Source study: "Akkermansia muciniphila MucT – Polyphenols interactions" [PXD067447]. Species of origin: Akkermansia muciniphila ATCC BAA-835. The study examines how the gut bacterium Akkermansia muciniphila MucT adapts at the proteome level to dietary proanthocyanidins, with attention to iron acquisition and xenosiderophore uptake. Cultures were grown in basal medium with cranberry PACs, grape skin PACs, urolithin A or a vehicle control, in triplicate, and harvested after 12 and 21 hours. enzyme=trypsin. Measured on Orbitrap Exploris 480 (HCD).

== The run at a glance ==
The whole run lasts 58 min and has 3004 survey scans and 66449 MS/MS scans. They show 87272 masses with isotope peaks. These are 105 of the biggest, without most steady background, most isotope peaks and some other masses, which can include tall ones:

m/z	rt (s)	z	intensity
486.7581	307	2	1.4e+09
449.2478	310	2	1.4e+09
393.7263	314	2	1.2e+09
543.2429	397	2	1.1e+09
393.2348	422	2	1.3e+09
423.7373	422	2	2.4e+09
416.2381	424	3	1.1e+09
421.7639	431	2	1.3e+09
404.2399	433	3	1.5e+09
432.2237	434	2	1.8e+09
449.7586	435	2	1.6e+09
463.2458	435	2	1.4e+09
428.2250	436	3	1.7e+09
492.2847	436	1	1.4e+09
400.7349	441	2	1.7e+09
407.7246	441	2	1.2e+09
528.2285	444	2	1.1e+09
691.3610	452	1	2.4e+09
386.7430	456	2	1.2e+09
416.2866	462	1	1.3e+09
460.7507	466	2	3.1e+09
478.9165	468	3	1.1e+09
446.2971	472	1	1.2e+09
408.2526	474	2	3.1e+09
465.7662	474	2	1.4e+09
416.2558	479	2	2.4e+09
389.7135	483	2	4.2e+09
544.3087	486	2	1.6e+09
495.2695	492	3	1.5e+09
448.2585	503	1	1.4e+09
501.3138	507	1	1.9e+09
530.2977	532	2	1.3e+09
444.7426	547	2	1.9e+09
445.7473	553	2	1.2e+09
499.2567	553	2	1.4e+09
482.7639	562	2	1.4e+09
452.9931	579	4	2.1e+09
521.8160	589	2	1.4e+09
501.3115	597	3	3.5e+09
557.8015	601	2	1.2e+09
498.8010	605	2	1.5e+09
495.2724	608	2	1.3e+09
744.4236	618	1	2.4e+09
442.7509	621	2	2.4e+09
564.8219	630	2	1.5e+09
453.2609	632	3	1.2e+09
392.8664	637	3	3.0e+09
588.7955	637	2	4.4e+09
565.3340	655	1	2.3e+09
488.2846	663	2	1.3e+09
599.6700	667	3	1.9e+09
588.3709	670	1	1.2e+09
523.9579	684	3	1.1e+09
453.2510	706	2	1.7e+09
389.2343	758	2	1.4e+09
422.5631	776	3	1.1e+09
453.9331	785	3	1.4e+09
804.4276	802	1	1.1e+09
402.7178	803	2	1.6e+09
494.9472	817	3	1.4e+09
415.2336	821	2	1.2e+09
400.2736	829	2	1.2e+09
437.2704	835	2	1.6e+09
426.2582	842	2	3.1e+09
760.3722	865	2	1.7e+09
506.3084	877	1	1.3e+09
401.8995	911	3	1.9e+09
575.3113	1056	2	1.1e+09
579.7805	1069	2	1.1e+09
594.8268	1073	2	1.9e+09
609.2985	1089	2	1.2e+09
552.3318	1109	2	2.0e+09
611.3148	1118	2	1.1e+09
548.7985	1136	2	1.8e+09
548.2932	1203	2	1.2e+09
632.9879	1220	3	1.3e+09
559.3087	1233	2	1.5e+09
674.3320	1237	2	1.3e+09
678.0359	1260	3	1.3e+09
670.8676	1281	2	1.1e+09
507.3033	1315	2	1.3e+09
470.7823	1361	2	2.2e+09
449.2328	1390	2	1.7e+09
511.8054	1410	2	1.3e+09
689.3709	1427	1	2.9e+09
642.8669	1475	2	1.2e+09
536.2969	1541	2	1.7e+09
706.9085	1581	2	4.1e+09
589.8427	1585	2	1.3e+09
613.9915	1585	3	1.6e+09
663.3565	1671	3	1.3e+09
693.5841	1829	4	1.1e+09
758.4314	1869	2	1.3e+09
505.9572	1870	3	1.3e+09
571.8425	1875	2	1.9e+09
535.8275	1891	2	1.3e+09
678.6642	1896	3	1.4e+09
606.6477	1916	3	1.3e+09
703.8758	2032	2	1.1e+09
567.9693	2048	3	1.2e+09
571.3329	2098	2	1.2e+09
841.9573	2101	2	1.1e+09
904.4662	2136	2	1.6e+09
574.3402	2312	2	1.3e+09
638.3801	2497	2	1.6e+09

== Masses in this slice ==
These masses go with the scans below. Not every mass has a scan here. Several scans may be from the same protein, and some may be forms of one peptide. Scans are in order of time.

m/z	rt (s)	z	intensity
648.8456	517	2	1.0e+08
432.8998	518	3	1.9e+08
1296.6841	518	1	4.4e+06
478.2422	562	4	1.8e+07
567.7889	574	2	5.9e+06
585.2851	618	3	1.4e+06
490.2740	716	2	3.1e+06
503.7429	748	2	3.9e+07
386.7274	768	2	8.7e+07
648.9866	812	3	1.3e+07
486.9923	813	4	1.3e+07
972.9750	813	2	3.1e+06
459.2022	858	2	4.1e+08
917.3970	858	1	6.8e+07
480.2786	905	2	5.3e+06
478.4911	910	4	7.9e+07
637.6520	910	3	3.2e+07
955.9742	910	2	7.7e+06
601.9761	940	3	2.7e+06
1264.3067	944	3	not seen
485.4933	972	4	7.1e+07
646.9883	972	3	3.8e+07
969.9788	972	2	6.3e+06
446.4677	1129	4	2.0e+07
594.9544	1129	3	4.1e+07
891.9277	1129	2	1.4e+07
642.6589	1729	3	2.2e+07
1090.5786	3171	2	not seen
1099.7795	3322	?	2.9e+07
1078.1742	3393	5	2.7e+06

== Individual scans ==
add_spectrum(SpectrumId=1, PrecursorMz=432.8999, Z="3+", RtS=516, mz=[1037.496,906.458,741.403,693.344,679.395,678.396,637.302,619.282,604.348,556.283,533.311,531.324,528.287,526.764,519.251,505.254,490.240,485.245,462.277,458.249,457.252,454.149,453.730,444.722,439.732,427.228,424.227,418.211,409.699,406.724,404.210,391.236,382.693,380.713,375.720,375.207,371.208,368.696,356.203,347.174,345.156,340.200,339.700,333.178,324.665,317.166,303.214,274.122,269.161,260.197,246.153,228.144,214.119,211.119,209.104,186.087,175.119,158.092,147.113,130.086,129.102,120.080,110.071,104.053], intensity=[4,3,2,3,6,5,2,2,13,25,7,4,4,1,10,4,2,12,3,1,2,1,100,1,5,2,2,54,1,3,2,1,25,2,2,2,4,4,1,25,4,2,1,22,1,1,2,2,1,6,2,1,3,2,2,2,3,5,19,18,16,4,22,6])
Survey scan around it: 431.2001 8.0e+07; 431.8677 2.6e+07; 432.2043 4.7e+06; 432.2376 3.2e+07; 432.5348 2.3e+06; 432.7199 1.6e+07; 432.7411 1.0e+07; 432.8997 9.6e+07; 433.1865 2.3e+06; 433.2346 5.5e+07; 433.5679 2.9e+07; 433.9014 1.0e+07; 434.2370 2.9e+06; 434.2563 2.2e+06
Suggested sequence: ARQEAHAAAMIK 99%
Explained peaks: 104.053 [M immonium] | 110.071 [H immonium] | 129.102 [y1-H2O] | 130.086 [y1-NH3] | 147.113 [y1] | 209.104 [int AH] | 211.119 [b2-NH3] | 214.119 [int AAA] | 228.144 [b2] | 260.197 [y2] | 274.122 [int AAM] | 345.156 [int AAAM] | 347.174 [b6++] | 356.203 [b3] | 371.208 [y7++] | 382.693 [b7++] | 391.236 [y3] | 406.724 [y8++] | 409.699 [b8-NH3++] | 418.211 [b8++] | 427.228 [prec-NH3+++] | 444.722 [b9-H2O++] | 453.730 [b9++] | 457.252 [a4] | 462.277 [y4] | 485.245 [b4] | 519.251 [b10++] | 526.764 [y10-NH3++] | 528.287 [a5] | 533.311 [y5] | 556.283 [b5] | 604.348 [y6] | 693.344 [b6] | 741.403 [y7] | 906.458 [b9] | 1037.496 [b10]

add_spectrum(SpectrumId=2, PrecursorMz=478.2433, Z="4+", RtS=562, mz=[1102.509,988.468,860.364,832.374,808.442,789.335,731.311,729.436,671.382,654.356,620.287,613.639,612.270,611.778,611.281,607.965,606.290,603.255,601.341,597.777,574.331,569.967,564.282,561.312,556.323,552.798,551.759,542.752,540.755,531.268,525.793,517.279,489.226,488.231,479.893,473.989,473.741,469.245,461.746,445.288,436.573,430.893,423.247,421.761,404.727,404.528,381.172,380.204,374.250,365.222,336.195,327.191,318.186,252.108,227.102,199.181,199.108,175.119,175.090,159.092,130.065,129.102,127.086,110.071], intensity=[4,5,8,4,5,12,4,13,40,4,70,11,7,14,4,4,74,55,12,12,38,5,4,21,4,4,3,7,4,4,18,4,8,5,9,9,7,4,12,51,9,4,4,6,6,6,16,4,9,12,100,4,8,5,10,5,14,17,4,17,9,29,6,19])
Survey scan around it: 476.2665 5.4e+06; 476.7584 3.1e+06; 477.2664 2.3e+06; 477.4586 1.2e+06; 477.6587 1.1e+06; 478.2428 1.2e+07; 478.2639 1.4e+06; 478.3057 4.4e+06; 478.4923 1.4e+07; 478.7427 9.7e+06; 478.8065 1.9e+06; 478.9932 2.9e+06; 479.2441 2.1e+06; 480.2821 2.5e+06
Suggested sequence: AMREDWAKNHPEAAKR 99%
Explained peaks: 110.071 [H immonium] | 159.092 [W immonium] | 175.090 [a2] | 175.119 [y1] | 199.108 [int PE-CO] | 227.102 [int PE] | 252.108 [int NH] | 327.191 [y6-H2O++] | 336.195 [y6++] | 374.250 [y3] | 380.204 [int KNH] | 404.727 [y7++] | 436.573 [y11+++] | 445.288 [y4] | 461.746 [y8++] | 473.741 [prec-H2O++++] | 473.989 [prec-NH3++++] | 488.231 [b4] | 489.226 [b12+++] | 517.279 [y9-NH3++] | 525.793 [y9++] | 542.752 [b9-H2O++] | 551.759 [b9++] | 552.798 [y10-NH3++] | 556.323 [y5-H2O] | 561.312 [y10++] | 569.967 [y14+++] | 574.331 [y5] | 603.255 [b5] | 611.281 [b10-H2O++] | 611.778 [b10-NH3++] | 613.639 [y15+++] | 620.287 [b10++] | 654.356 [y11++] | 671.382 [y6] | 789.335 [b6] | 808.442 [y7] | 832.374 [a7] | 860.364 [b7] | 988.468 [b8] | 1102.509 [b9]

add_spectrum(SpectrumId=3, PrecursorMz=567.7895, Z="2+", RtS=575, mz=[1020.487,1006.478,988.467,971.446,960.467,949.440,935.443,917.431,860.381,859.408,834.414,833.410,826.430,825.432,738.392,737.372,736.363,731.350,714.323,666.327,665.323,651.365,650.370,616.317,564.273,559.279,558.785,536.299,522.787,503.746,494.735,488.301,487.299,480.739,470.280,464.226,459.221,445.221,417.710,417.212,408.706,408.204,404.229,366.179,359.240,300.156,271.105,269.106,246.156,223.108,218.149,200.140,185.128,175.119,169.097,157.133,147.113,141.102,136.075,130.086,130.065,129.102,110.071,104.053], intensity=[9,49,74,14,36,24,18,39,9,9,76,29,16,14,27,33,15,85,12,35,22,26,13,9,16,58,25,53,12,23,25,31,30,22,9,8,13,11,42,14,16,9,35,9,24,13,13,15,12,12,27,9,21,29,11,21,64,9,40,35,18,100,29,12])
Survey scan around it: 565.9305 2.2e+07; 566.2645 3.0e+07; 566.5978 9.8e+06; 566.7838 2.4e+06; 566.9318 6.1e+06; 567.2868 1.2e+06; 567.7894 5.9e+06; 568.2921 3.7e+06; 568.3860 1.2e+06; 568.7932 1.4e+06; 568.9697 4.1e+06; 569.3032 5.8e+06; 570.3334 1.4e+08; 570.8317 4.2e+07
Suggested sequence: KAMREDWAK 99%
Explained peaks: 104.053 [M immonium] | 129.102 [y1-H2O] | 130.086 [y1-NH3] | 147.113 [y1] | 200.140 [b2] | 218.149 [y2] | 366.179 [b6++] | 404.229 [y3] | 459.221 [b7++] | 494.735 [b8++] | 503.746 [y8++] | 558.785 [prec-H2O++] | 559.279 [prec-NH3++] | 714.323 [b6-NH3] | 731.350 [b6] | 917.431 [b7] | 935.443 [y7] | 960.467 [a8] | 971.446 [b8-NH3] | 988.467 [b8] | 1006.478 [y8]

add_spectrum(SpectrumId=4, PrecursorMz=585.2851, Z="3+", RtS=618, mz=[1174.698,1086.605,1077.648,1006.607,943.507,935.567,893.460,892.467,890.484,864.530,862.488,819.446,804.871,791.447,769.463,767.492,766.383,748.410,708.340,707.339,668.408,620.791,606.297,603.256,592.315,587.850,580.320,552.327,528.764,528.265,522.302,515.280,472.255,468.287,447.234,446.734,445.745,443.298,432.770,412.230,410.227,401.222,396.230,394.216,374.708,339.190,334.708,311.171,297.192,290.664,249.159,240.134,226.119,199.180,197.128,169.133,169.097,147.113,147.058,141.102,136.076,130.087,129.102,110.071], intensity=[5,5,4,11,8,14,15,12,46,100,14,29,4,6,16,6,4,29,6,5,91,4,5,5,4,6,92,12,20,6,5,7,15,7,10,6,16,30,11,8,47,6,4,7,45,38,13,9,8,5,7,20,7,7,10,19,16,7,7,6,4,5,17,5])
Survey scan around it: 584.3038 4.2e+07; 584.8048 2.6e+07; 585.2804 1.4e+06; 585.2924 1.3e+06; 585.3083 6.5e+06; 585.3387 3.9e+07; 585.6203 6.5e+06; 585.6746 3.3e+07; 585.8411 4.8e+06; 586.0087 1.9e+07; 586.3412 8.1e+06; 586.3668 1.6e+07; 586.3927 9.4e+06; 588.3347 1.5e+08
Suggested sequence: AMREDWAKNHPEAAK 90%
Explained peaks: 110.071 [H immonium] | 129.102 [y1-H2O] | 130.087 [y1-NH3] | 147.113 [y1] | 515.280 [y5] | 603.256 [b5] | 766.383 [y7]
Likely also present: RAPSPAPAAAPVPQPAKK [z=3] - 412.230 [b4] | 443.298 [y4] | 580.320 [b6] | 668.408 [y6] | 748.410 [b8] | 819.446 [b9] | 864.530 [y8] | 890.484 [b10] | 935.567 [y9] | 1006.607 [y10] | 1077.648 [y11] | 1086.605 [b12] | 1174.698 [y12]

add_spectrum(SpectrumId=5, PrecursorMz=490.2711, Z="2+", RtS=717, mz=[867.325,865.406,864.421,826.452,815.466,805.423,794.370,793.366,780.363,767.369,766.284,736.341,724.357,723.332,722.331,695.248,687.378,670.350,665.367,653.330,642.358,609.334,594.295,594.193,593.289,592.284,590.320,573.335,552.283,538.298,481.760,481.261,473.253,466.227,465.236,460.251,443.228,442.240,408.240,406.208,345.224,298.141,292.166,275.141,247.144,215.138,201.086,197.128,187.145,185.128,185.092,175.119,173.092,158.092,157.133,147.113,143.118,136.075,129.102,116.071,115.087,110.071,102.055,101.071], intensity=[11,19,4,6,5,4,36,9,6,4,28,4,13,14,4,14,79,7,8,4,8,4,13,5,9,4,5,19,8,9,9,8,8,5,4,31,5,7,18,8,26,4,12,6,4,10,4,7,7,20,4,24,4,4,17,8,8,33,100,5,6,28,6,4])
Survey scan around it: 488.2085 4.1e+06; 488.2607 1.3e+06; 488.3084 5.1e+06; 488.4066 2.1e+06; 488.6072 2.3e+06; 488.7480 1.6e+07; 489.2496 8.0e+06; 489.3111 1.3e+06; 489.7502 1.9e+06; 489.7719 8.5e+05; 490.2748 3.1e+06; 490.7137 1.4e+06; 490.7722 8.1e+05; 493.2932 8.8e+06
Suggested sequence: VRADSLYR 90%
Explained peaks: 136.075 [Y immonium] | 158.092 [y1-NH3] | 175.119 [y1] | 442.240 [b4] | 481.261 [prec-H2O++] | 481.760 [prec-NH3++] | 538.298 [y4] | 642.358 [b6] | 653.330 [y5] | 724.357 [y6] | 805.423 [b7]

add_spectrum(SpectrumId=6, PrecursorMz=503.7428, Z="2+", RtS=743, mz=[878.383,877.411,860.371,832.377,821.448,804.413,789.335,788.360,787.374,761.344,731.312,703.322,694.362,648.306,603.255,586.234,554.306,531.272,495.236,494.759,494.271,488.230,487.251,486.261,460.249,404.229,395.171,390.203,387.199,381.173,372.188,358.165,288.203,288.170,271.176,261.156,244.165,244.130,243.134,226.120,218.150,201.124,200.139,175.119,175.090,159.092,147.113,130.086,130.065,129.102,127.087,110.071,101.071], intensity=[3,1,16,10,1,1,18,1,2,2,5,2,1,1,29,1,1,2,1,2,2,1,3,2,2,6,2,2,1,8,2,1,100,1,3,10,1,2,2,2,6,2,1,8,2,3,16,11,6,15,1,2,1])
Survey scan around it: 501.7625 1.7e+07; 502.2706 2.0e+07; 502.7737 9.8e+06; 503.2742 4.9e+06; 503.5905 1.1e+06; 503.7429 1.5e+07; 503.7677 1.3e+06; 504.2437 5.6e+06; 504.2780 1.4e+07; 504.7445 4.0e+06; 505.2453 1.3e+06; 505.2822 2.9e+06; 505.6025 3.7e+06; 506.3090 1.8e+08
Against scan 3, the neutral mass is about 128.09 Da lighter. Shared peaks include scan 3's y1, y2 and y3. Moved by the same mass, divided by the ion's charge: scan 3's b6 to 603.255 (b5 here), b7 to 789.335 (b6 here), b7++ to 395.171 (b6++ here), b8 to 860.371 (b7 here).
Suggested sequence: AMREDWAK 99%
Explained peaks: 129.102 [y1-H2O] | 130.086 [y1-NH3] | 147.113 [y1] | 159.092 [W immonium] | 175.090 [a2] | 200.139 [y2-H2O] | 201.124 [y2-NH3] | 218.150 [y2] | 387.199 [y3-NH3] | 395.171 [b6++] | 404.229 [y3] | 488.230 [b4] | 586.234 [b5-NH3] | 603.255 [b5] | 761.344 [a6] | 787.374 [y6-NH3] | 789.335 [b6] | 832.377 [a7] | 860.371 [b7]

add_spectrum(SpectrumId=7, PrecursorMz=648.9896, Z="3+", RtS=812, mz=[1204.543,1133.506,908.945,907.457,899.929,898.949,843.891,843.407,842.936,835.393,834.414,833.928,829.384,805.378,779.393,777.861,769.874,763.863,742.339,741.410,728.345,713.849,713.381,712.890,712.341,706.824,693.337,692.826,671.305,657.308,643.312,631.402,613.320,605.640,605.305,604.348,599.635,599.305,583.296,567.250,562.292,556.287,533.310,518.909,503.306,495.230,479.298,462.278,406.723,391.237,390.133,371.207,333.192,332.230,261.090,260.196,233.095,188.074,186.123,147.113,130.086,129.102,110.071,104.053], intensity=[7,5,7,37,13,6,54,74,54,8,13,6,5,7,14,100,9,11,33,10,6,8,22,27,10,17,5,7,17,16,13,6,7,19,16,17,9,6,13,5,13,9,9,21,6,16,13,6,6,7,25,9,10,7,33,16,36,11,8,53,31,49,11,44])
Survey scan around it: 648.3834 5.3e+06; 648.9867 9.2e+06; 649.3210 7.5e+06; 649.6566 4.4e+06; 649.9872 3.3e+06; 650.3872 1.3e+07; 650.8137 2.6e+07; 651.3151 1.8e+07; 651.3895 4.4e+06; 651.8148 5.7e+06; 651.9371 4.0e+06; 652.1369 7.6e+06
Compared with scan 1, this peptide measures about 648.27 Da heavier. Shared peaks include scan 1's y2, y3, y4, y5, y6, y7, y7++ and y8++. Moved by the same mass, divided by the ion's charge: that scan's b4 to 1133.506 (b9 here), b5 to 1204.543 (b10 here), b6++ to 671.305 (b11++ here), b7++ to 706.824 (b12++ here), b8++ to 742.339 (b13++ here).
Suggested sequence: MEEMKARQEAHAAAMIK 99%
Explained peaks: 104.053 [M immonium] | 110.071 [H immonium] | 129.102 [y1-H2O] | 130.086 [y1-NH3] | 147.113 [y1] | 233.095 [a2] | 260.196 [y2] | 261.090 [b2] | 371.207 [y7++] | 390.133 [b3] | 391.237 [y3] | 406.723 [y8++] | 462.278 [y4] | 533.310 [y5] | 562.292 [y15+++] | 604.348 [y6] | 605.305 [y16+++] | 605.640 [y16+++ 13C] | 613.320 [y11++] | 643.312 [prec-NH3+++] | 671.305 [b11++] | 706.824 [b12++] | 712.890 [y13++] | 741.410 [y7] | 742.339 [b13++] | 777.861 [b14++] | 833.928 [y15-H2O++] | 834.414 [y15-NH3++] | 842.936 [y15++] | 898.949 [y16-NH3++] | 899.929 [b16++] | 907.457 [y16++] | 1133.506 [b9] | 1204.543 [b10]

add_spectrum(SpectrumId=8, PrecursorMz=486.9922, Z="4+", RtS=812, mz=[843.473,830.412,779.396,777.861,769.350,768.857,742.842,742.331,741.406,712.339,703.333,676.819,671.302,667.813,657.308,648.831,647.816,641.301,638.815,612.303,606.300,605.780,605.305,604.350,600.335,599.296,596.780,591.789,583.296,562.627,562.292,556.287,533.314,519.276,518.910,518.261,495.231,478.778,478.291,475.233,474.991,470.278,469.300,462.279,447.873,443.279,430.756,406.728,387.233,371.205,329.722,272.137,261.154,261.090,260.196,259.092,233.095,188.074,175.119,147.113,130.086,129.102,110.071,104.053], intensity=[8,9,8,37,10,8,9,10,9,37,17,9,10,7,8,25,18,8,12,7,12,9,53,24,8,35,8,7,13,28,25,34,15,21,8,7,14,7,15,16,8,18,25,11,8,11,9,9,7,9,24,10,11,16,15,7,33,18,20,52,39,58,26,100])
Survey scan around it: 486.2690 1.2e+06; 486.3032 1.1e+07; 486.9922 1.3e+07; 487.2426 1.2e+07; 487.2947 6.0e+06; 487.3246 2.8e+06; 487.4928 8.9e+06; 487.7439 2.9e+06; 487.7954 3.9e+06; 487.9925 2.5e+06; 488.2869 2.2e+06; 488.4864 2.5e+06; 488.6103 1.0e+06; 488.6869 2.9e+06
The same neutral mass as scan 7, at another charge and at about the same time. Shared peaks include scan 7's y4, y5, y6, y7, y7++, y8++, y15+++ and y16+++.
Suggested sequence: MEEMKARQEAHAAAMIK 99%
Explained peaks: 104.053 [M immonium] | 110.071 [H immonium] | 129.102 [y1-H2O] | 130.086 [y1-NH3] | 147.113 [y1] | 233.095 [a2] | 259.092 [int EE] | 260.196 [y2] | 261.090 [b2] | 371.205 [y7++] | 406.728 [y8++] | 447.873 [b11+++] | 462.279 [y4] | 495.231 [b13+++] | 518.910 [b14+++] | 519.276 [y14+++] | 533.314 [y5] | 562.292 [y15+++] | 562.627 [y15+++ 13C] | 604.350 [y6] | 605.305 [y16+++] | 671.302 [b11++] | 741.406 [y7] | 768.857 [b14-H2O++] | 769.350 [b14-NH3++] | 777.861 [b14++]

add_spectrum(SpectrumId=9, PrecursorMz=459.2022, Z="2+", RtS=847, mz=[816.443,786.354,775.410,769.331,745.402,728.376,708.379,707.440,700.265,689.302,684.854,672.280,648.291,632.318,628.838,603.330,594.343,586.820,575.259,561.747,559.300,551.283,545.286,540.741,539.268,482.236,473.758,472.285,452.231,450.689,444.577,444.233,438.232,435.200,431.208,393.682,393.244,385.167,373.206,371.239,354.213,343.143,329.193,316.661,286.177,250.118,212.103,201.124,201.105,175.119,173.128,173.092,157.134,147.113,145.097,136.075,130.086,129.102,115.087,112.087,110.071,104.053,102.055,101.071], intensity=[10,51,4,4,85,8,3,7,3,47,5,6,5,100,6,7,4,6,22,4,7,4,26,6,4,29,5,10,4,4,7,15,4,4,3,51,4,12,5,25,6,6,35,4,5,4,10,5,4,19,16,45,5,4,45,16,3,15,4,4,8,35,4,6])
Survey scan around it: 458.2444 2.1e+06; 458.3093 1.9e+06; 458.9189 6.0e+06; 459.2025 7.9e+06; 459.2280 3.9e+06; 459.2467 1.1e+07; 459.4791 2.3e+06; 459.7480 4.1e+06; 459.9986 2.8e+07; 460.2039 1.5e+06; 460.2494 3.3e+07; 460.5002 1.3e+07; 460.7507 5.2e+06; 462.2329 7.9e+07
Suggested sequence: MPNMDGPR 99%
Explained peaks: 104.053 [M immonium] | 112.087 [R-NH3 immonium] | 175.119 [y1] | 201.105 [a2] | 329.193 [y3] | 343.143 [b3] | 385.167 [y7-NH3++] | 393.682 [y7++] | 450.689 [prec-NH3++] | 575.259 [y5] | 672.280 [y6-NH3] | 689.302 [y6] | 769.331 [y7-NH3] | 786.354 [y7]

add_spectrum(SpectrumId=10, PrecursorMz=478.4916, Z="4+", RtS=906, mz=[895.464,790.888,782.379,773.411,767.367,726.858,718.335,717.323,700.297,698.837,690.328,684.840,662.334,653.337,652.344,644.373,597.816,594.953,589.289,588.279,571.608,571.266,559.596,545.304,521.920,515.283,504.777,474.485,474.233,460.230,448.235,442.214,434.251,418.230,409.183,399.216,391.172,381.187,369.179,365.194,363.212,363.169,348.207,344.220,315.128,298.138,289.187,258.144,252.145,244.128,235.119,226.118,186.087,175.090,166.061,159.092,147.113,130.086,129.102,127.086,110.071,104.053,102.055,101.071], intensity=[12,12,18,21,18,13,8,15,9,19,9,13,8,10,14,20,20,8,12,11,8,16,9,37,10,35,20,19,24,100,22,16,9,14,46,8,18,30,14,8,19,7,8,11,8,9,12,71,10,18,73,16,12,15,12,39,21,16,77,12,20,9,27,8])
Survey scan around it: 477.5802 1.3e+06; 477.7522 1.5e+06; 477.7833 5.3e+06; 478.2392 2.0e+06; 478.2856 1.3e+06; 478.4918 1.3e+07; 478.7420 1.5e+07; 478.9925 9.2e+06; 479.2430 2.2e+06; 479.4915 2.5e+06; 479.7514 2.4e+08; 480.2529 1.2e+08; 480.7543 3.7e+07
Suggested sequence: KAMQEEWLKDHPEAAK 99%
Explained peaks: 101.071 [Q immonium] | 102.055 [E immonium] | 104.053 [M immonium] | 110.071 [H immonium] | 129.102 [y1-H2O] | 130.086 [y1-NH3] | 147.113 [y1] | 159.092 [W immonium] | 235.119 [int HP] | 244.128 [int KD] | 258.144 [y5++] | 289.187 [y3] | 298.138 [int PEA] | 369.179 [int PEAA] | 381.187 [int KDH] | 418.230 [y4] | 442.214 [b4-NH3] | 448.235 [y8++] | 474.233 [prec-NH3++++] | 474.485 [prec-NH3++++ 13C] | 504.777 [y9++] | 515.283 [y5] | 588.279 [b5] | 594.953 [y15+++] | 597.816 [y10++] | 652.344 [y6] | 653.337 [y11-H2O++] | 662.334 [y11++] | 690.328 [b11-NH3++] | 698.837 [b11++] | 700.297 [b6-NH3] | 717.323 [b6] | 726.858 [y12++] | 767.367 [y7] | 782.379 [y13-NH3++] | 790.888 [y13++] | 895.464 [y8]

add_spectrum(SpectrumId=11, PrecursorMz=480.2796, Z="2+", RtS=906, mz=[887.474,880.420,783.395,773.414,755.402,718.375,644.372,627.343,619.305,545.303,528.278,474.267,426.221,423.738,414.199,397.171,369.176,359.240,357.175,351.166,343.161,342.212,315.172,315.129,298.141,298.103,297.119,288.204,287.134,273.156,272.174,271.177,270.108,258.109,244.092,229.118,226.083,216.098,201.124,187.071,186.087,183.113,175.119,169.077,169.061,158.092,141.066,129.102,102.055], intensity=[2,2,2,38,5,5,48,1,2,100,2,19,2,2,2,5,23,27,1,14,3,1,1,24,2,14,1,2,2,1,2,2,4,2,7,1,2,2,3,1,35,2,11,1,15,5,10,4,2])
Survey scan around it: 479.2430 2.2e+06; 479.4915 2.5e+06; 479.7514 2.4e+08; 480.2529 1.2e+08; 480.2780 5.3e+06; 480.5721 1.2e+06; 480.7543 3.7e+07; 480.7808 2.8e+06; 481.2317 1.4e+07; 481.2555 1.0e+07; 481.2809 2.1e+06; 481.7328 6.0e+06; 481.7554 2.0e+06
Suggested sequence: TLTEINLR 40%
Explained peaks: 102.055 [E immonium] | 158.092 [y1-NH3] | 175.119 [y1] | 271.177 [y2-NH3] | 288.204 [y2] | 627.343 [y5-NH3] | 644.372 [y5]
Likely also present: ANEVADAIR [z=2] - 186.087 [b2] | 315.129 [b3] | 359.240 [y3] | 414.199 [b4] | 474.267 [y4] | 545.303 [y5] | 773.414 [y7]

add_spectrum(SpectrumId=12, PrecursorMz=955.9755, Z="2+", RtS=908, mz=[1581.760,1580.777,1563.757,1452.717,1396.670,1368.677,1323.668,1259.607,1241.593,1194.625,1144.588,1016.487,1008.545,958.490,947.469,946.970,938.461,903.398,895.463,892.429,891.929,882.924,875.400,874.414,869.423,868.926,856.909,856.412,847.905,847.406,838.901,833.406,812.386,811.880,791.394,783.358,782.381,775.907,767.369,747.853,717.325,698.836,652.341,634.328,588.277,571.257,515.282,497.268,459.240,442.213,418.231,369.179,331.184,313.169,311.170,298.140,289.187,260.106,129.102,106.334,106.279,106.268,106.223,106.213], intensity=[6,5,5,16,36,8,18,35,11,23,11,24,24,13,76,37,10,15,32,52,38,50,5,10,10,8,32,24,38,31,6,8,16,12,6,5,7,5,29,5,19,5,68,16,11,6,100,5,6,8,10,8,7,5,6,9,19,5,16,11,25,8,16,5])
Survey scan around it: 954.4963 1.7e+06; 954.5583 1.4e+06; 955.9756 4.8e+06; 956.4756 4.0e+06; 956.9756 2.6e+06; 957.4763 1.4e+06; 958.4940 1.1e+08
The same neutral mass as scan 10, at another charge and at about the same time. Shared peaks include scan 10's b6, b11++, y3, y4, y5, y6, y7 and y8.
Suggested sequence: KAMQEEWLKDHPEAAK 99%
Explained peaks: 129.102 [y1-H2O] | 260.106 [int MQ] | 289.187 [y3] | 298.140 [int PEA] | 313.169 [b3-H2O] | 331.184 [b3] | 369.179 [int PEAA] | 418.231 [y4] | 442.213 [b4-NH3] | 459.240 [b4] | 497.268 [y5-H2O] | 515.282 [y5] | 571.257 [b5-NH3] | 588.277 [b5] | 634.328 [y6-H2O] | 652.341 [y6] | 698.836 [b11++] | 717.325 [b6] | 767.369 [y7] | 782.381 [y13-NH3++] | 811.880 [b13++] | 812.386 [b13++ 13C] | 838.901 [b14-NH3++] | 847.406 [b14++] | 847.905 [y14-NH3++] | 856.412 [y14++] | 856.909 [y14++ 13C] | 874.414 [b15-NH3++] | 882.924 [b15++] | 891.929 [y15++] | 892.429 [y15++ 13C] | 895.463 [y8] | 903.398 [b7] | 946.970 [prec-H2O++] | 947.469 [prec-NH3++] | 1008.545 [y9] | 1016.487 [b8] | 1144.588 [b9] | 1194.625 [y10] | 1241.593 [b10-H2O] | 1259.607 [b10] | 1323.668 [y11] | 1368.677 [a11] | 1396.670 [b11] | 1452.717 [y12] | 1563.757 [y13-NH3] | 1580.777 [y13]

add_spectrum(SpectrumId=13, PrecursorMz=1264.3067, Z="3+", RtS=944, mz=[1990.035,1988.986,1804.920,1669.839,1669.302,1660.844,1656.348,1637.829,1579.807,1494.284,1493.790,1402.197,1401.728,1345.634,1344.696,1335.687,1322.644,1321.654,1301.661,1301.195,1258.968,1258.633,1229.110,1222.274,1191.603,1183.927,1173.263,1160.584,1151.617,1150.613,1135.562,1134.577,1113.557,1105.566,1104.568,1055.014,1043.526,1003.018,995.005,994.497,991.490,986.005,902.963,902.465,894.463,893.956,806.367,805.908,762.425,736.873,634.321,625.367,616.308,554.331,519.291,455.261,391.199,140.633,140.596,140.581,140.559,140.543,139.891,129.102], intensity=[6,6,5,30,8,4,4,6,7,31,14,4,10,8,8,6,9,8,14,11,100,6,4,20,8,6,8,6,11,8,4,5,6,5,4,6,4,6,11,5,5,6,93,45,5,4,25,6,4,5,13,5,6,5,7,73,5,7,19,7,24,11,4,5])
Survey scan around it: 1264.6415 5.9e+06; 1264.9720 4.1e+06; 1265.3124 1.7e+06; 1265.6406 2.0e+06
Suggested sequence: KFDKDGDGKLSPEELQSIPPHHGQPGPHHAVPGGPK 90%
Explained peaks: 129.102 [y1-H2O] | 391.199 [b3] | 455.261 [y5] | 519.291 [b4] | 554.331 [y6] | 616.308 [b5-H2O] | 625.367 [y7] | 634.321 [b5] | 736.873 [y15++] | 762.425 [y8] | 806.367 [b7] | 893.956 [y18-NH3++] | 894.463 [y18-NH3++ 13C] | 902.465 [y18++] | 902.963 [y18++ 13C] | 991.490 [b9] | 994.497 [b18++] | 995.005 [b18++ 13C] | 1104.568 [b10] | 1105.566 [b10 13C] | 1150.613 [y12] | 1151.617 [y12 13C] | 1191.603 [b11] | 1258.633 [prec-NH3+++] | 1335.687 [y14]

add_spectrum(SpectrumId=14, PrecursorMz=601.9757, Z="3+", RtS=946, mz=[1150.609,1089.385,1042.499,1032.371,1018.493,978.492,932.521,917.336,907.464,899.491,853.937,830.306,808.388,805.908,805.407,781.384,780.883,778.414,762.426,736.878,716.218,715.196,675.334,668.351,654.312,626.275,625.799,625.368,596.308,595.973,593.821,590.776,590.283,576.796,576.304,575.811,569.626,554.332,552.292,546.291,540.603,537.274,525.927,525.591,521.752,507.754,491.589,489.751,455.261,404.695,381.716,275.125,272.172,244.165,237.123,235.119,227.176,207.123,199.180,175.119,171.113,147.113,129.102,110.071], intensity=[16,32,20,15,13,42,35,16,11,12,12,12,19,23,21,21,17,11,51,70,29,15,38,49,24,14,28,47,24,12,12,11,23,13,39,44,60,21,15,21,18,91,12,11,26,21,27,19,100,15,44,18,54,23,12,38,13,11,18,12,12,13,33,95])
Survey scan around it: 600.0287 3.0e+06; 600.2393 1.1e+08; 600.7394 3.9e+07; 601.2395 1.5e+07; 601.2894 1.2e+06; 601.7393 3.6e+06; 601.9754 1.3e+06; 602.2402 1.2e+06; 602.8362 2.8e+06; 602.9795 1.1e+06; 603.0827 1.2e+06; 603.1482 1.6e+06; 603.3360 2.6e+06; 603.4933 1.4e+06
Against scan 13, the neutral mass is about 1986.99 Da lighter. Shared peaks include that scan's y5, y6, y7, y8, y12 and y15++.
Suggested sequence: PPHHGQPGPHHAVPGGPK 99%
Explained peaks: 110.071 [H immonium] | 129.102 [y1-H2O] | 147.113 [y1] | 171.113 [int AV] | 235.119 [b4++] | 244.165 [y2] | 275.125 [int HH] | 381.716 [y8++] | 404.695 [b8++] | 455.261 [y5] | 491.589 [y15+++] | 521.752 [b10++] | 537.274 [y16+++] | 554.332 [y6] | 569.626 [y17+++] | 575.811 [y12++] | 590.283 [b11++] | 595.973 [prec-H2O+++] | 596.308 [prec-NH3+++] | 625.368 [y7] | 625.799 [b12++] | 654.312 [b6] | 668.351 [y14++] | 675.334 [b13++] | 736.878 [y15++] | 762.426 [y8] | 780.883 [b16++] | 781.384 [b16++ 13C] | 805.407 [y16++] | 805.908 [y16++ 13C] | 808.388 [b8] | 853.937 [y17++] | 899.491 [y9] | 1042.499 [b10] | 1150.609 [y12]

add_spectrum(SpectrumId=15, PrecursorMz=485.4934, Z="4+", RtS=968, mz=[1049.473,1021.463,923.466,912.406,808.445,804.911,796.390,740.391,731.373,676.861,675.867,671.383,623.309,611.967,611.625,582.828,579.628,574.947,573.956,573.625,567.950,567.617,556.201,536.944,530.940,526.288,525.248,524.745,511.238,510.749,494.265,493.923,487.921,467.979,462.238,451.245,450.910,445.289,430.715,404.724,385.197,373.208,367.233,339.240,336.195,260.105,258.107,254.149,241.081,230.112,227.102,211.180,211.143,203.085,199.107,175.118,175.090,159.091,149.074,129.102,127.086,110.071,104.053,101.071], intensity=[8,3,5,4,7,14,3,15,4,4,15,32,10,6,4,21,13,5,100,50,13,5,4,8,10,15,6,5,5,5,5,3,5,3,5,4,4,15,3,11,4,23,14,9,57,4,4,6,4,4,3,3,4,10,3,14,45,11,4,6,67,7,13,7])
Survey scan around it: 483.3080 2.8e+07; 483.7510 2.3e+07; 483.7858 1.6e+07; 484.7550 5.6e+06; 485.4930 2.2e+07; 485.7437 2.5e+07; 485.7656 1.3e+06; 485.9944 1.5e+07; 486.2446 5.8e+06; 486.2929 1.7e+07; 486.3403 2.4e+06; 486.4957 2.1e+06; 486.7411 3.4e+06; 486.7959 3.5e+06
Suggested sequence: AMQEEWLKDHPEAAKR 99%
Explained peaks: 101.071 [Q immonium] | 104.053 [M immonium] | 110.071 [H immonium] | 159.091 [W immonium] | 175.090 [a2] | 175.118 [y1] | 199.107 [int PE-CO] | 203.085 [b2] | 227.102 [int PE] | 230.112 [int QE-CO] | 258.107 [int QE] | 260.105 [int MQ] | 336.195 [y6++] | 404.724 [y7++] | 445.289 [y4] | 450.910 [y11+++] | 451.245 [y11+++ 13C] | 462.238 [y8++] | 493.923 [y12+++] | 526.288 [y9++] | 536.944 [y13+++] | 579.628 [y14+++] | 582.828 [y10++] | 623.309 [y15+++] | 671.383 [y6] | 675.867 [y11++] | 740.391 [y12++] | 796.390 [y13-NH3++] | 804.911 [y13++] | 808.445 [y7] | 923.466 [y8]

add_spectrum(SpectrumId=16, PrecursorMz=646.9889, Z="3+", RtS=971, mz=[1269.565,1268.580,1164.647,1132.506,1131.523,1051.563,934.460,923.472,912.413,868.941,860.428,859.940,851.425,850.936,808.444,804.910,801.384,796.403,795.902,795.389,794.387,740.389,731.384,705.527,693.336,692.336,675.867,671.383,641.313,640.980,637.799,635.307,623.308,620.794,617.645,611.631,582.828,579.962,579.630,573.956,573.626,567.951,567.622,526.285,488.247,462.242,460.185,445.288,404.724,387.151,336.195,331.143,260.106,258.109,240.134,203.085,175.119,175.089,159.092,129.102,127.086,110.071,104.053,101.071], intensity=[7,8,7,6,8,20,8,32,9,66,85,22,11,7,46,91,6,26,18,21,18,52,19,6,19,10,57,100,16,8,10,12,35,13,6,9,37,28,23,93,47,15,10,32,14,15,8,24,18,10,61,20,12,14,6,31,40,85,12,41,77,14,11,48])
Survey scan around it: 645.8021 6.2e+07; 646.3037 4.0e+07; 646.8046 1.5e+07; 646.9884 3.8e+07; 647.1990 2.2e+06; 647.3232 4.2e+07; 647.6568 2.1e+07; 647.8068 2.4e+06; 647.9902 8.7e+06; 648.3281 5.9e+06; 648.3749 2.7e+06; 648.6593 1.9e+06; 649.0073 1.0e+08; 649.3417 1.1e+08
Same neutral mass as scan 15, in a different charge state and at about the same time. The peaks in common include scan 15's y8++, y9++, y10++, y11++, y12++, y13++, y14+++ and y15+++.
Suggested sequence: AMQEEWLKDHPEAAKR 99%
Explained peaks: 101.071 [Q immonium] | 104.053 [M immonium] | 110.071 [H immonium] | 159.092 [W immonium] | 175.089 [a2] | 175.119 [y1] | 203.085 [b2] | 258.109 [int QE] | 260.106 [int MQ] | 331.143 [b3] | 336.195 [y6++] | 387.151 [int QEE] | 404.724 [y7++] | 445.288 [y4] | 460.185 [b4] | 462.242 [y8++] | 526.285 [y9++] | 579.630 [y14+++] | 579.962 [y14+++ 13C] | 582.828 [y10++] | 623.308 [y15+++] | 640.980 [prec-H2O+++] | 641.313 [prec-NH3+++] | 671.383 [y6] | 675.867 [y11++] | 731.384 [y12-H2O++] | 740.389 [y12++] | 795.902 [y13-H2O++] | 796.403 [y13-NH3++] | 804.910 [y13++] | 808.444 [y7] | 859.940 [y14-H2O++] | 860.428 [y14-NH3++] | 868.941 [y14++] | 923.472 [y8] | 934.460 [y15++] | 1051.563 [y9] | 1131.523 [b9] | 1164.647 [y10] | 1268.580 [b10]

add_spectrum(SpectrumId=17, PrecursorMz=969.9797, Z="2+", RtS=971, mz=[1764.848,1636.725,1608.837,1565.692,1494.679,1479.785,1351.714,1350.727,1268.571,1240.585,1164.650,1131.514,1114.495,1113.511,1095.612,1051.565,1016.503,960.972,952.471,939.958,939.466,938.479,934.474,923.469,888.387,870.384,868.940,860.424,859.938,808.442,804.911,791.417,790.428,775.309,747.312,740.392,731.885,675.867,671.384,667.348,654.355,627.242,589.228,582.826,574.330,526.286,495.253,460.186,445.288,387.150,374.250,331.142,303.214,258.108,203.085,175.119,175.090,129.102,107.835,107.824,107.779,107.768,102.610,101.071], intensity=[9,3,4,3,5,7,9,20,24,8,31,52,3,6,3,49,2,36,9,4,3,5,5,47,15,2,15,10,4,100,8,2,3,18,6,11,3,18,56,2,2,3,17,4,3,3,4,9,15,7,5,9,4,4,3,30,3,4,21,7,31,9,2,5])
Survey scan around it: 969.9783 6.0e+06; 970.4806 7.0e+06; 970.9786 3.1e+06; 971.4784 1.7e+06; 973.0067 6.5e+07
The same neutral mass as scan 16, at another charge and at about the same time. Shared peaks include scan 16's y9, y9++, y10, y10++, y11++, y12++, y13++ and y14++.
Suggested sequence: AMQEEWLKDHPEAAKR 99%
Explained peaks: 101.071 [Q immonium] | 175.090 [a2] | 175.119 [y1] | 203.085 [b2] | 258.108 [int QE] | 303.214 [y2] | 331.142 [b3] | 374.250 [y3] | 387.150 [int QEE] | 445.288 [y4] | 460.186 [b4] | 526.286 [y9++] | 574.330 [y5] | 582.826 [y10++] | 589.228 [b5] | 654.355 [y6-NH3] | 667.348 [y11-NH3++] | 671.384 [y6] | 675.867 [y11++] | 740.392 [y12++] | 747.312 [a6] | 775.309 [b6] | 790.428 [y7-H2O] | 791.417 [y7-NH3] | 804.911 [y13++] | 808.442 [y7] | 859.938 [y14-H2O++] | 860.424 [y14-NH3++] | 868.940 [y14++] | 870.384 [b7-H2O] | 888.387 [b7] | 923.469 [y8] | 960.972 [prec-H2O++] | 1051.565 [y9] | 1113.511 [b9-H2O] | 1114.495 [b9-NH3] | 1131.514 [b9] | 1164.650 [y10] | 1240.585 [a10] | 1268.571 [b10] | 1350.727 [y11] | 1494.679 [b12] | 1565.692 [b13] | 1764.848 [b15]

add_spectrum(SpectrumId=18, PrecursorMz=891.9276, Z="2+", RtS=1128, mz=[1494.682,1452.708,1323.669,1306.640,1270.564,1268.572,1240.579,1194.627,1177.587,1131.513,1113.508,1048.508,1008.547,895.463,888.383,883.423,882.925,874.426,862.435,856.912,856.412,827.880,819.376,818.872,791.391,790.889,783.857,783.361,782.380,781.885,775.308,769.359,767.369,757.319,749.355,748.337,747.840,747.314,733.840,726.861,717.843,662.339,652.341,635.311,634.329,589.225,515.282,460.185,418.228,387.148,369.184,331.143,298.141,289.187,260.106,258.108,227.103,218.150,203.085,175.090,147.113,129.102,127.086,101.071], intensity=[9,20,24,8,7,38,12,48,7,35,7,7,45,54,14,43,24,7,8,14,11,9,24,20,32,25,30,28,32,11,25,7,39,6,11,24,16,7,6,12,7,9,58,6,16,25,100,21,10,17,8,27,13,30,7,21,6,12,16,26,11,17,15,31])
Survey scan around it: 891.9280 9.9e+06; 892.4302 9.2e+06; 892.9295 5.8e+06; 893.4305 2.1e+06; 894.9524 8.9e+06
Against scan 12, the neutral mass is about 128.10 Da lighter. Shared peaks include that scan's y6, y7, y8, y9, y10, y11, y12 and y14++. Shifted by that mass: scan 12's b3 to 203.085 (b2 here), b4 to 331.143 (b3 here), b5 to 460.185 (b4 here), b6 to 589.225 (b5 here), b7 to 775.308 (b6 here).
Suggested sequence: AMQEEWLKDHPEAAK 99%
Explained peaks: 101.071 [Q immonium] | 129.102 [y1-H2O] | 147.113 [y1] | 175.090 [a2] | 203.085 [b2] | 218.150 [y2] | 227.103 [int PE] | 258.108 [int QE] | 260.106 [int MQ] | 289.187 [y3] | 298.141 [int PEA] | 331.143 [b3] | 387.148 [int QEE] | 418.228 [y4] | 460.185 [b4] | 515.282 [y5] | 589.225 [b5] | 634.329 [y6-H2O] | 635.311 [y6-NH3] | 652.341 [y6] | 662.339 [y11++] | 726.861 [y12++] | 747.314 [a6] | 747.840 [b12++] | 748.337 [b12++ 13C] | 749.355 [y7-H2O] | 767.369 [y7] | 775.308 [b6] | 781.885 [y13-H2O++] | 782.380 [y13-NH3++] | 783.361 [b13++] | 783.857 [b13++ 13C] | 790.889 [y13++] | 791.391 [y13++ 13C] | 818.872 [b14++] | 819.376 [b14++ 13C] | 856.412 [y14++] | 856.912 [y14++ 13C] | 882.925 [prec-H2O++] | 883.423 [prec-H2O++ 13C] | 888.383 [b7] | 895.463 [y8] | 1008.547 [y9] | 1113.508 [b9-H2O] | 1131.513 [b9] | 1194.627 [y10] | 1240.579 [a10] | 1268.572 [b10] | 1306.640 [y11-NH3] | 1323.669 [y11] | 1452.708 [y12]

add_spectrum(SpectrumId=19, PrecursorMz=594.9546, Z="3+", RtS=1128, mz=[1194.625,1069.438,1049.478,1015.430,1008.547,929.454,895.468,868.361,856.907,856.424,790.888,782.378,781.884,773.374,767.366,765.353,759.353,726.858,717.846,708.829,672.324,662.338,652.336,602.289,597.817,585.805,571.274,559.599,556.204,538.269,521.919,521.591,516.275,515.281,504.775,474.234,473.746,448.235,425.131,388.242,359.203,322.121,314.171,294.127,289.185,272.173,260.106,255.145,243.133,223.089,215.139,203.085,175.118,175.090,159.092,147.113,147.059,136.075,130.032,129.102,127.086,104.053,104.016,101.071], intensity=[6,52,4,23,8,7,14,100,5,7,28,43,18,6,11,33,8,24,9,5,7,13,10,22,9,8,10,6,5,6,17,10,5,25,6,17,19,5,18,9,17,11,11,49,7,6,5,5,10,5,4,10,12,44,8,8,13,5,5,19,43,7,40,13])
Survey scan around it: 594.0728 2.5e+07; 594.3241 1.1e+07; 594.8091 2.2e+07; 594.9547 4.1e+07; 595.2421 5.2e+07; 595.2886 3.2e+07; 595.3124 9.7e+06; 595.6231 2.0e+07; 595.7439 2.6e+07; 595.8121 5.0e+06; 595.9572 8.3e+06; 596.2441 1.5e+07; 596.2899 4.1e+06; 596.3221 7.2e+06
Same neutral mass as scan 18, in a different charge state and at about the same time. Recurring here: scan 18's y6, y7, y8, y9, y10, y11++, y12++ and y13++.
Suggested sequence: AMQEEWLKDHPEAAK 99%
Explained peaks: 101.071 [Q immonium] | 104.053 [M immonium] | 129.102 [y1-H2O] | 147.113 [y1] | 159.092 [W immonium] | 175.090 [a2] | 203.085 [b2] | 289.185 [y3] | 448.235 [y8++] | 504.775 [y9++] | 515.281 [y5] | 571.274 [y14+++] | 597.817 [y10++] | 652.336 [y6] | 662.338 [y11++] | 726.858 [y12++] | 767.366 [y7] | 781.884 [y13-H2O++] | 782.378 [y13-NH3++] | 790.888 [y13++] | 895.468 [y8] | 1008.547 [y9] | 1194.625 [y10]

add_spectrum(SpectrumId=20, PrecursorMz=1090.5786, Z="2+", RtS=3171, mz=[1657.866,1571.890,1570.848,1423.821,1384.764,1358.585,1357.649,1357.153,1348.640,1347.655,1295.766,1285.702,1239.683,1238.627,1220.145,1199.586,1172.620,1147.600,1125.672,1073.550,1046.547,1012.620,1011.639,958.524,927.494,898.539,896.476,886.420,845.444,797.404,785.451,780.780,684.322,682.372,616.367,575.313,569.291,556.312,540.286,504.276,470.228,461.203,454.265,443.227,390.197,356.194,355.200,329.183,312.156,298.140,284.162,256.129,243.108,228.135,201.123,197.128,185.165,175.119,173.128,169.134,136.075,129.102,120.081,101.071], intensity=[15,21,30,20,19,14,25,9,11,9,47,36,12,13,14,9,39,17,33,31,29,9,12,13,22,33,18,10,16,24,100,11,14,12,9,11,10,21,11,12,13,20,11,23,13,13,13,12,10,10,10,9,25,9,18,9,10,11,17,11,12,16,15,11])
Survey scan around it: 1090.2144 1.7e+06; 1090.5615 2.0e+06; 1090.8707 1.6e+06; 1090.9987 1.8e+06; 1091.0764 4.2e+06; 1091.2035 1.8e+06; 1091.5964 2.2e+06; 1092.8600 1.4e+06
Suggested sequence: EVSYMFQGLNLLPLATVER 99%
Explained peaks: 101.071 [Q immonium] | 120.081 [F immonium] | 136.075 [Y immonium] | 175.119 [y1] | 201.123 [a2] | 298.140 [b3-H2O] | 461.203 [b4-H2O] | 504.276 [y4] | 575.313 [y5] | 785.451 [y7] | 898.539 [y8] | 1125.672 [y10] | 1295.766 [y12] | 1423.821 [y13]
Likely also present: IVDPVSGEVIVDINDLINEK [z=2] - 390.197 [y3] | 616.367 [y5] | 797.404 [b8] | 896.476 [b9] | 958.524 [y8] | 1073.550 [y9] | 1172.620 [y10] | 1285.702 [y11] | 1384.764 [y12] | 1657.866 [y15]

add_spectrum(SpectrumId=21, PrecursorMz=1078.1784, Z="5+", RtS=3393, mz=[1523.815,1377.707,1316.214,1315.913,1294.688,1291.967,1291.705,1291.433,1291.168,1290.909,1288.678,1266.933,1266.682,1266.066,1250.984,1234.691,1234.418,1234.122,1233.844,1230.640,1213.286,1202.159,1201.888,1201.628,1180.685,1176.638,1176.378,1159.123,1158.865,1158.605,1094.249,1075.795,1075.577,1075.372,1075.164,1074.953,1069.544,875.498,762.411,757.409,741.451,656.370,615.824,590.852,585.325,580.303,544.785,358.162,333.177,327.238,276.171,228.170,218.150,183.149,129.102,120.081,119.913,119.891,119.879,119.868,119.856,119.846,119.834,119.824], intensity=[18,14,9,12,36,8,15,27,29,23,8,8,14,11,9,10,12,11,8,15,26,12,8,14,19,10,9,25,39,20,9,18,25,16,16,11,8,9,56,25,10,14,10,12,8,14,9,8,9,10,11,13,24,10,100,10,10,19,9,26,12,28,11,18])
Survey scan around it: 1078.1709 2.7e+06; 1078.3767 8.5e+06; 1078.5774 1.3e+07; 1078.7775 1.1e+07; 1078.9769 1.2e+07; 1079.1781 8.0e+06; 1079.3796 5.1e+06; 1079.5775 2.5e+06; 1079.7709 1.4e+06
Suggested sequence: no reliable match

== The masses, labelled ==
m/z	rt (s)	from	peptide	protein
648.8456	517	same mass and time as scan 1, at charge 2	ARQEAHAAAMIK	EF-hand domain-containing protein (A0AAX0WLT7)
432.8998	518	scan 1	ARQEAHAAAMIK	EF-hand domain-containing protein (A0AAX0WLT7)
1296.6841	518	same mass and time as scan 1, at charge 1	ARQEAHAAAMIK	EF-hand domain-containing protein (A0AAX0WLT7)
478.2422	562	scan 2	AMREDWAKNHPEAAKR	EF-hand domain-containing protein (A0AAX0WLT7)
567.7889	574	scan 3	KAMREDWAK	EF-hand domain-containing protein (A0AAX0WLT7)
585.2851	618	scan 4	AMREDWAKNHPEAAK	EF-hand domain-containing protein (A0AAX0WLT7)
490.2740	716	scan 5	VRADSLYR	ABC transporter related (B2UMZ1)
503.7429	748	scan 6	AMREDWAK	EF-hand domain-containing protein (A0AAX0WLT7)
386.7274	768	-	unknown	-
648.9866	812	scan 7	MEEMKARQEAHAAAMIK	EF-hand domain-containing protein (A0AAX0WLT7)
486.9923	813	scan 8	MEEMKARQEAHAAAMIK	EF-hand domain-containing protein (A0AAX0WLT7)
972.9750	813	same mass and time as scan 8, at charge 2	MEEMKARQEAHAAAMIK	EF-hand domain-containing protein (A0AAX0WLT7)
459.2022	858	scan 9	MPNMDGPR	EF-hand domain-containing protein (A0AAX0WLT7)
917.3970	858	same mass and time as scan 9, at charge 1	MPNMDGPR	EF-hand domain-containing protein (A0AAX0WLT7)
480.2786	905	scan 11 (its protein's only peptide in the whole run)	TLTEINLR (only a guess)	Uncharacterized protein (A0A6N2S2F0), if the peptide is right (rests on one peptide)
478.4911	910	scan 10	KAMQEEWLKDHPEAAK	EF-hand domain-containing protein (A0AAX0WLT7)
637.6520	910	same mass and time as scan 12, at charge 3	KAMQEEWLKDHPEAAK	EF-hand domain-containing protein (A0AAX0WLT7)
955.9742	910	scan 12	KAMQEEWLKDHPEAAK	EF-hand domain-containing protein (A0AAX0WLT7)
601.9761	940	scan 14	PPHHGQPGPHHAVPGGPK	EF-hand domain-containing protein (A0AAX0WLT7)
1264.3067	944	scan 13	KFDKDGDGKLSPEELQSIPPHHGQPGPHHAVPGGPK	EF-hand domain-containing protein (A0AAX0WLT7)
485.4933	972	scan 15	AMQEEWLKDHPEAAKR	EF-hand domain-containing protein (A0AAX0WLT7)
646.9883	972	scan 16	AMQEEWLKDHPEAAKR	EF-hand domain-containing protein (A0AAX0WLT7)
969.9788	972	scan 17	AMQEEWLKDHPEAAKR	EF-hand domain-containing protein (A0AAX0WLT7)
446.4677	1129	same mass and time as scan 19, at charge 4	AMQEEWLKDHPEAAK	EF-hand domain-containing protein (A0AAX0WLT7)
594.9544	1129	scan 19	AMQEEWLKDHPEAAK	EF-hand domain-containing protein (A0AAX0WLT7)
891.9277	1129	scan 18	AMQEEWLKDHPEAAK	EF-hand domain-containing protein (A0AAX0WLT7)
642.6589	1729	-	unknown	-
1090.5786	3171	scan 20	EVSYMFQGLNLLPLATVER	ABC transporter related (B2UMZ1)
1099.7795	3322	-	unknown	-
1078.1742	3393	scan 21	unknown	-

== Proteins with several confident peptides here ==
- Scans 1, 2, 3, 4, 6, 7, 8, 9, 10, 12, 13, 14, 15, 16, 17, 18 and 19: 12 peptides of EF-hand domain-containing protein (CXT95_04280, A0AAX0WLT7). These scans cover residues 126-142, 175-244 and 248-255 of its 373 residues.
- Scans 5 and 20: 2 peptides of ABC transporter related (Amuc_0358, B2UMZ1). These scans cover residues 66-73 and 76-94 of its 210 residues.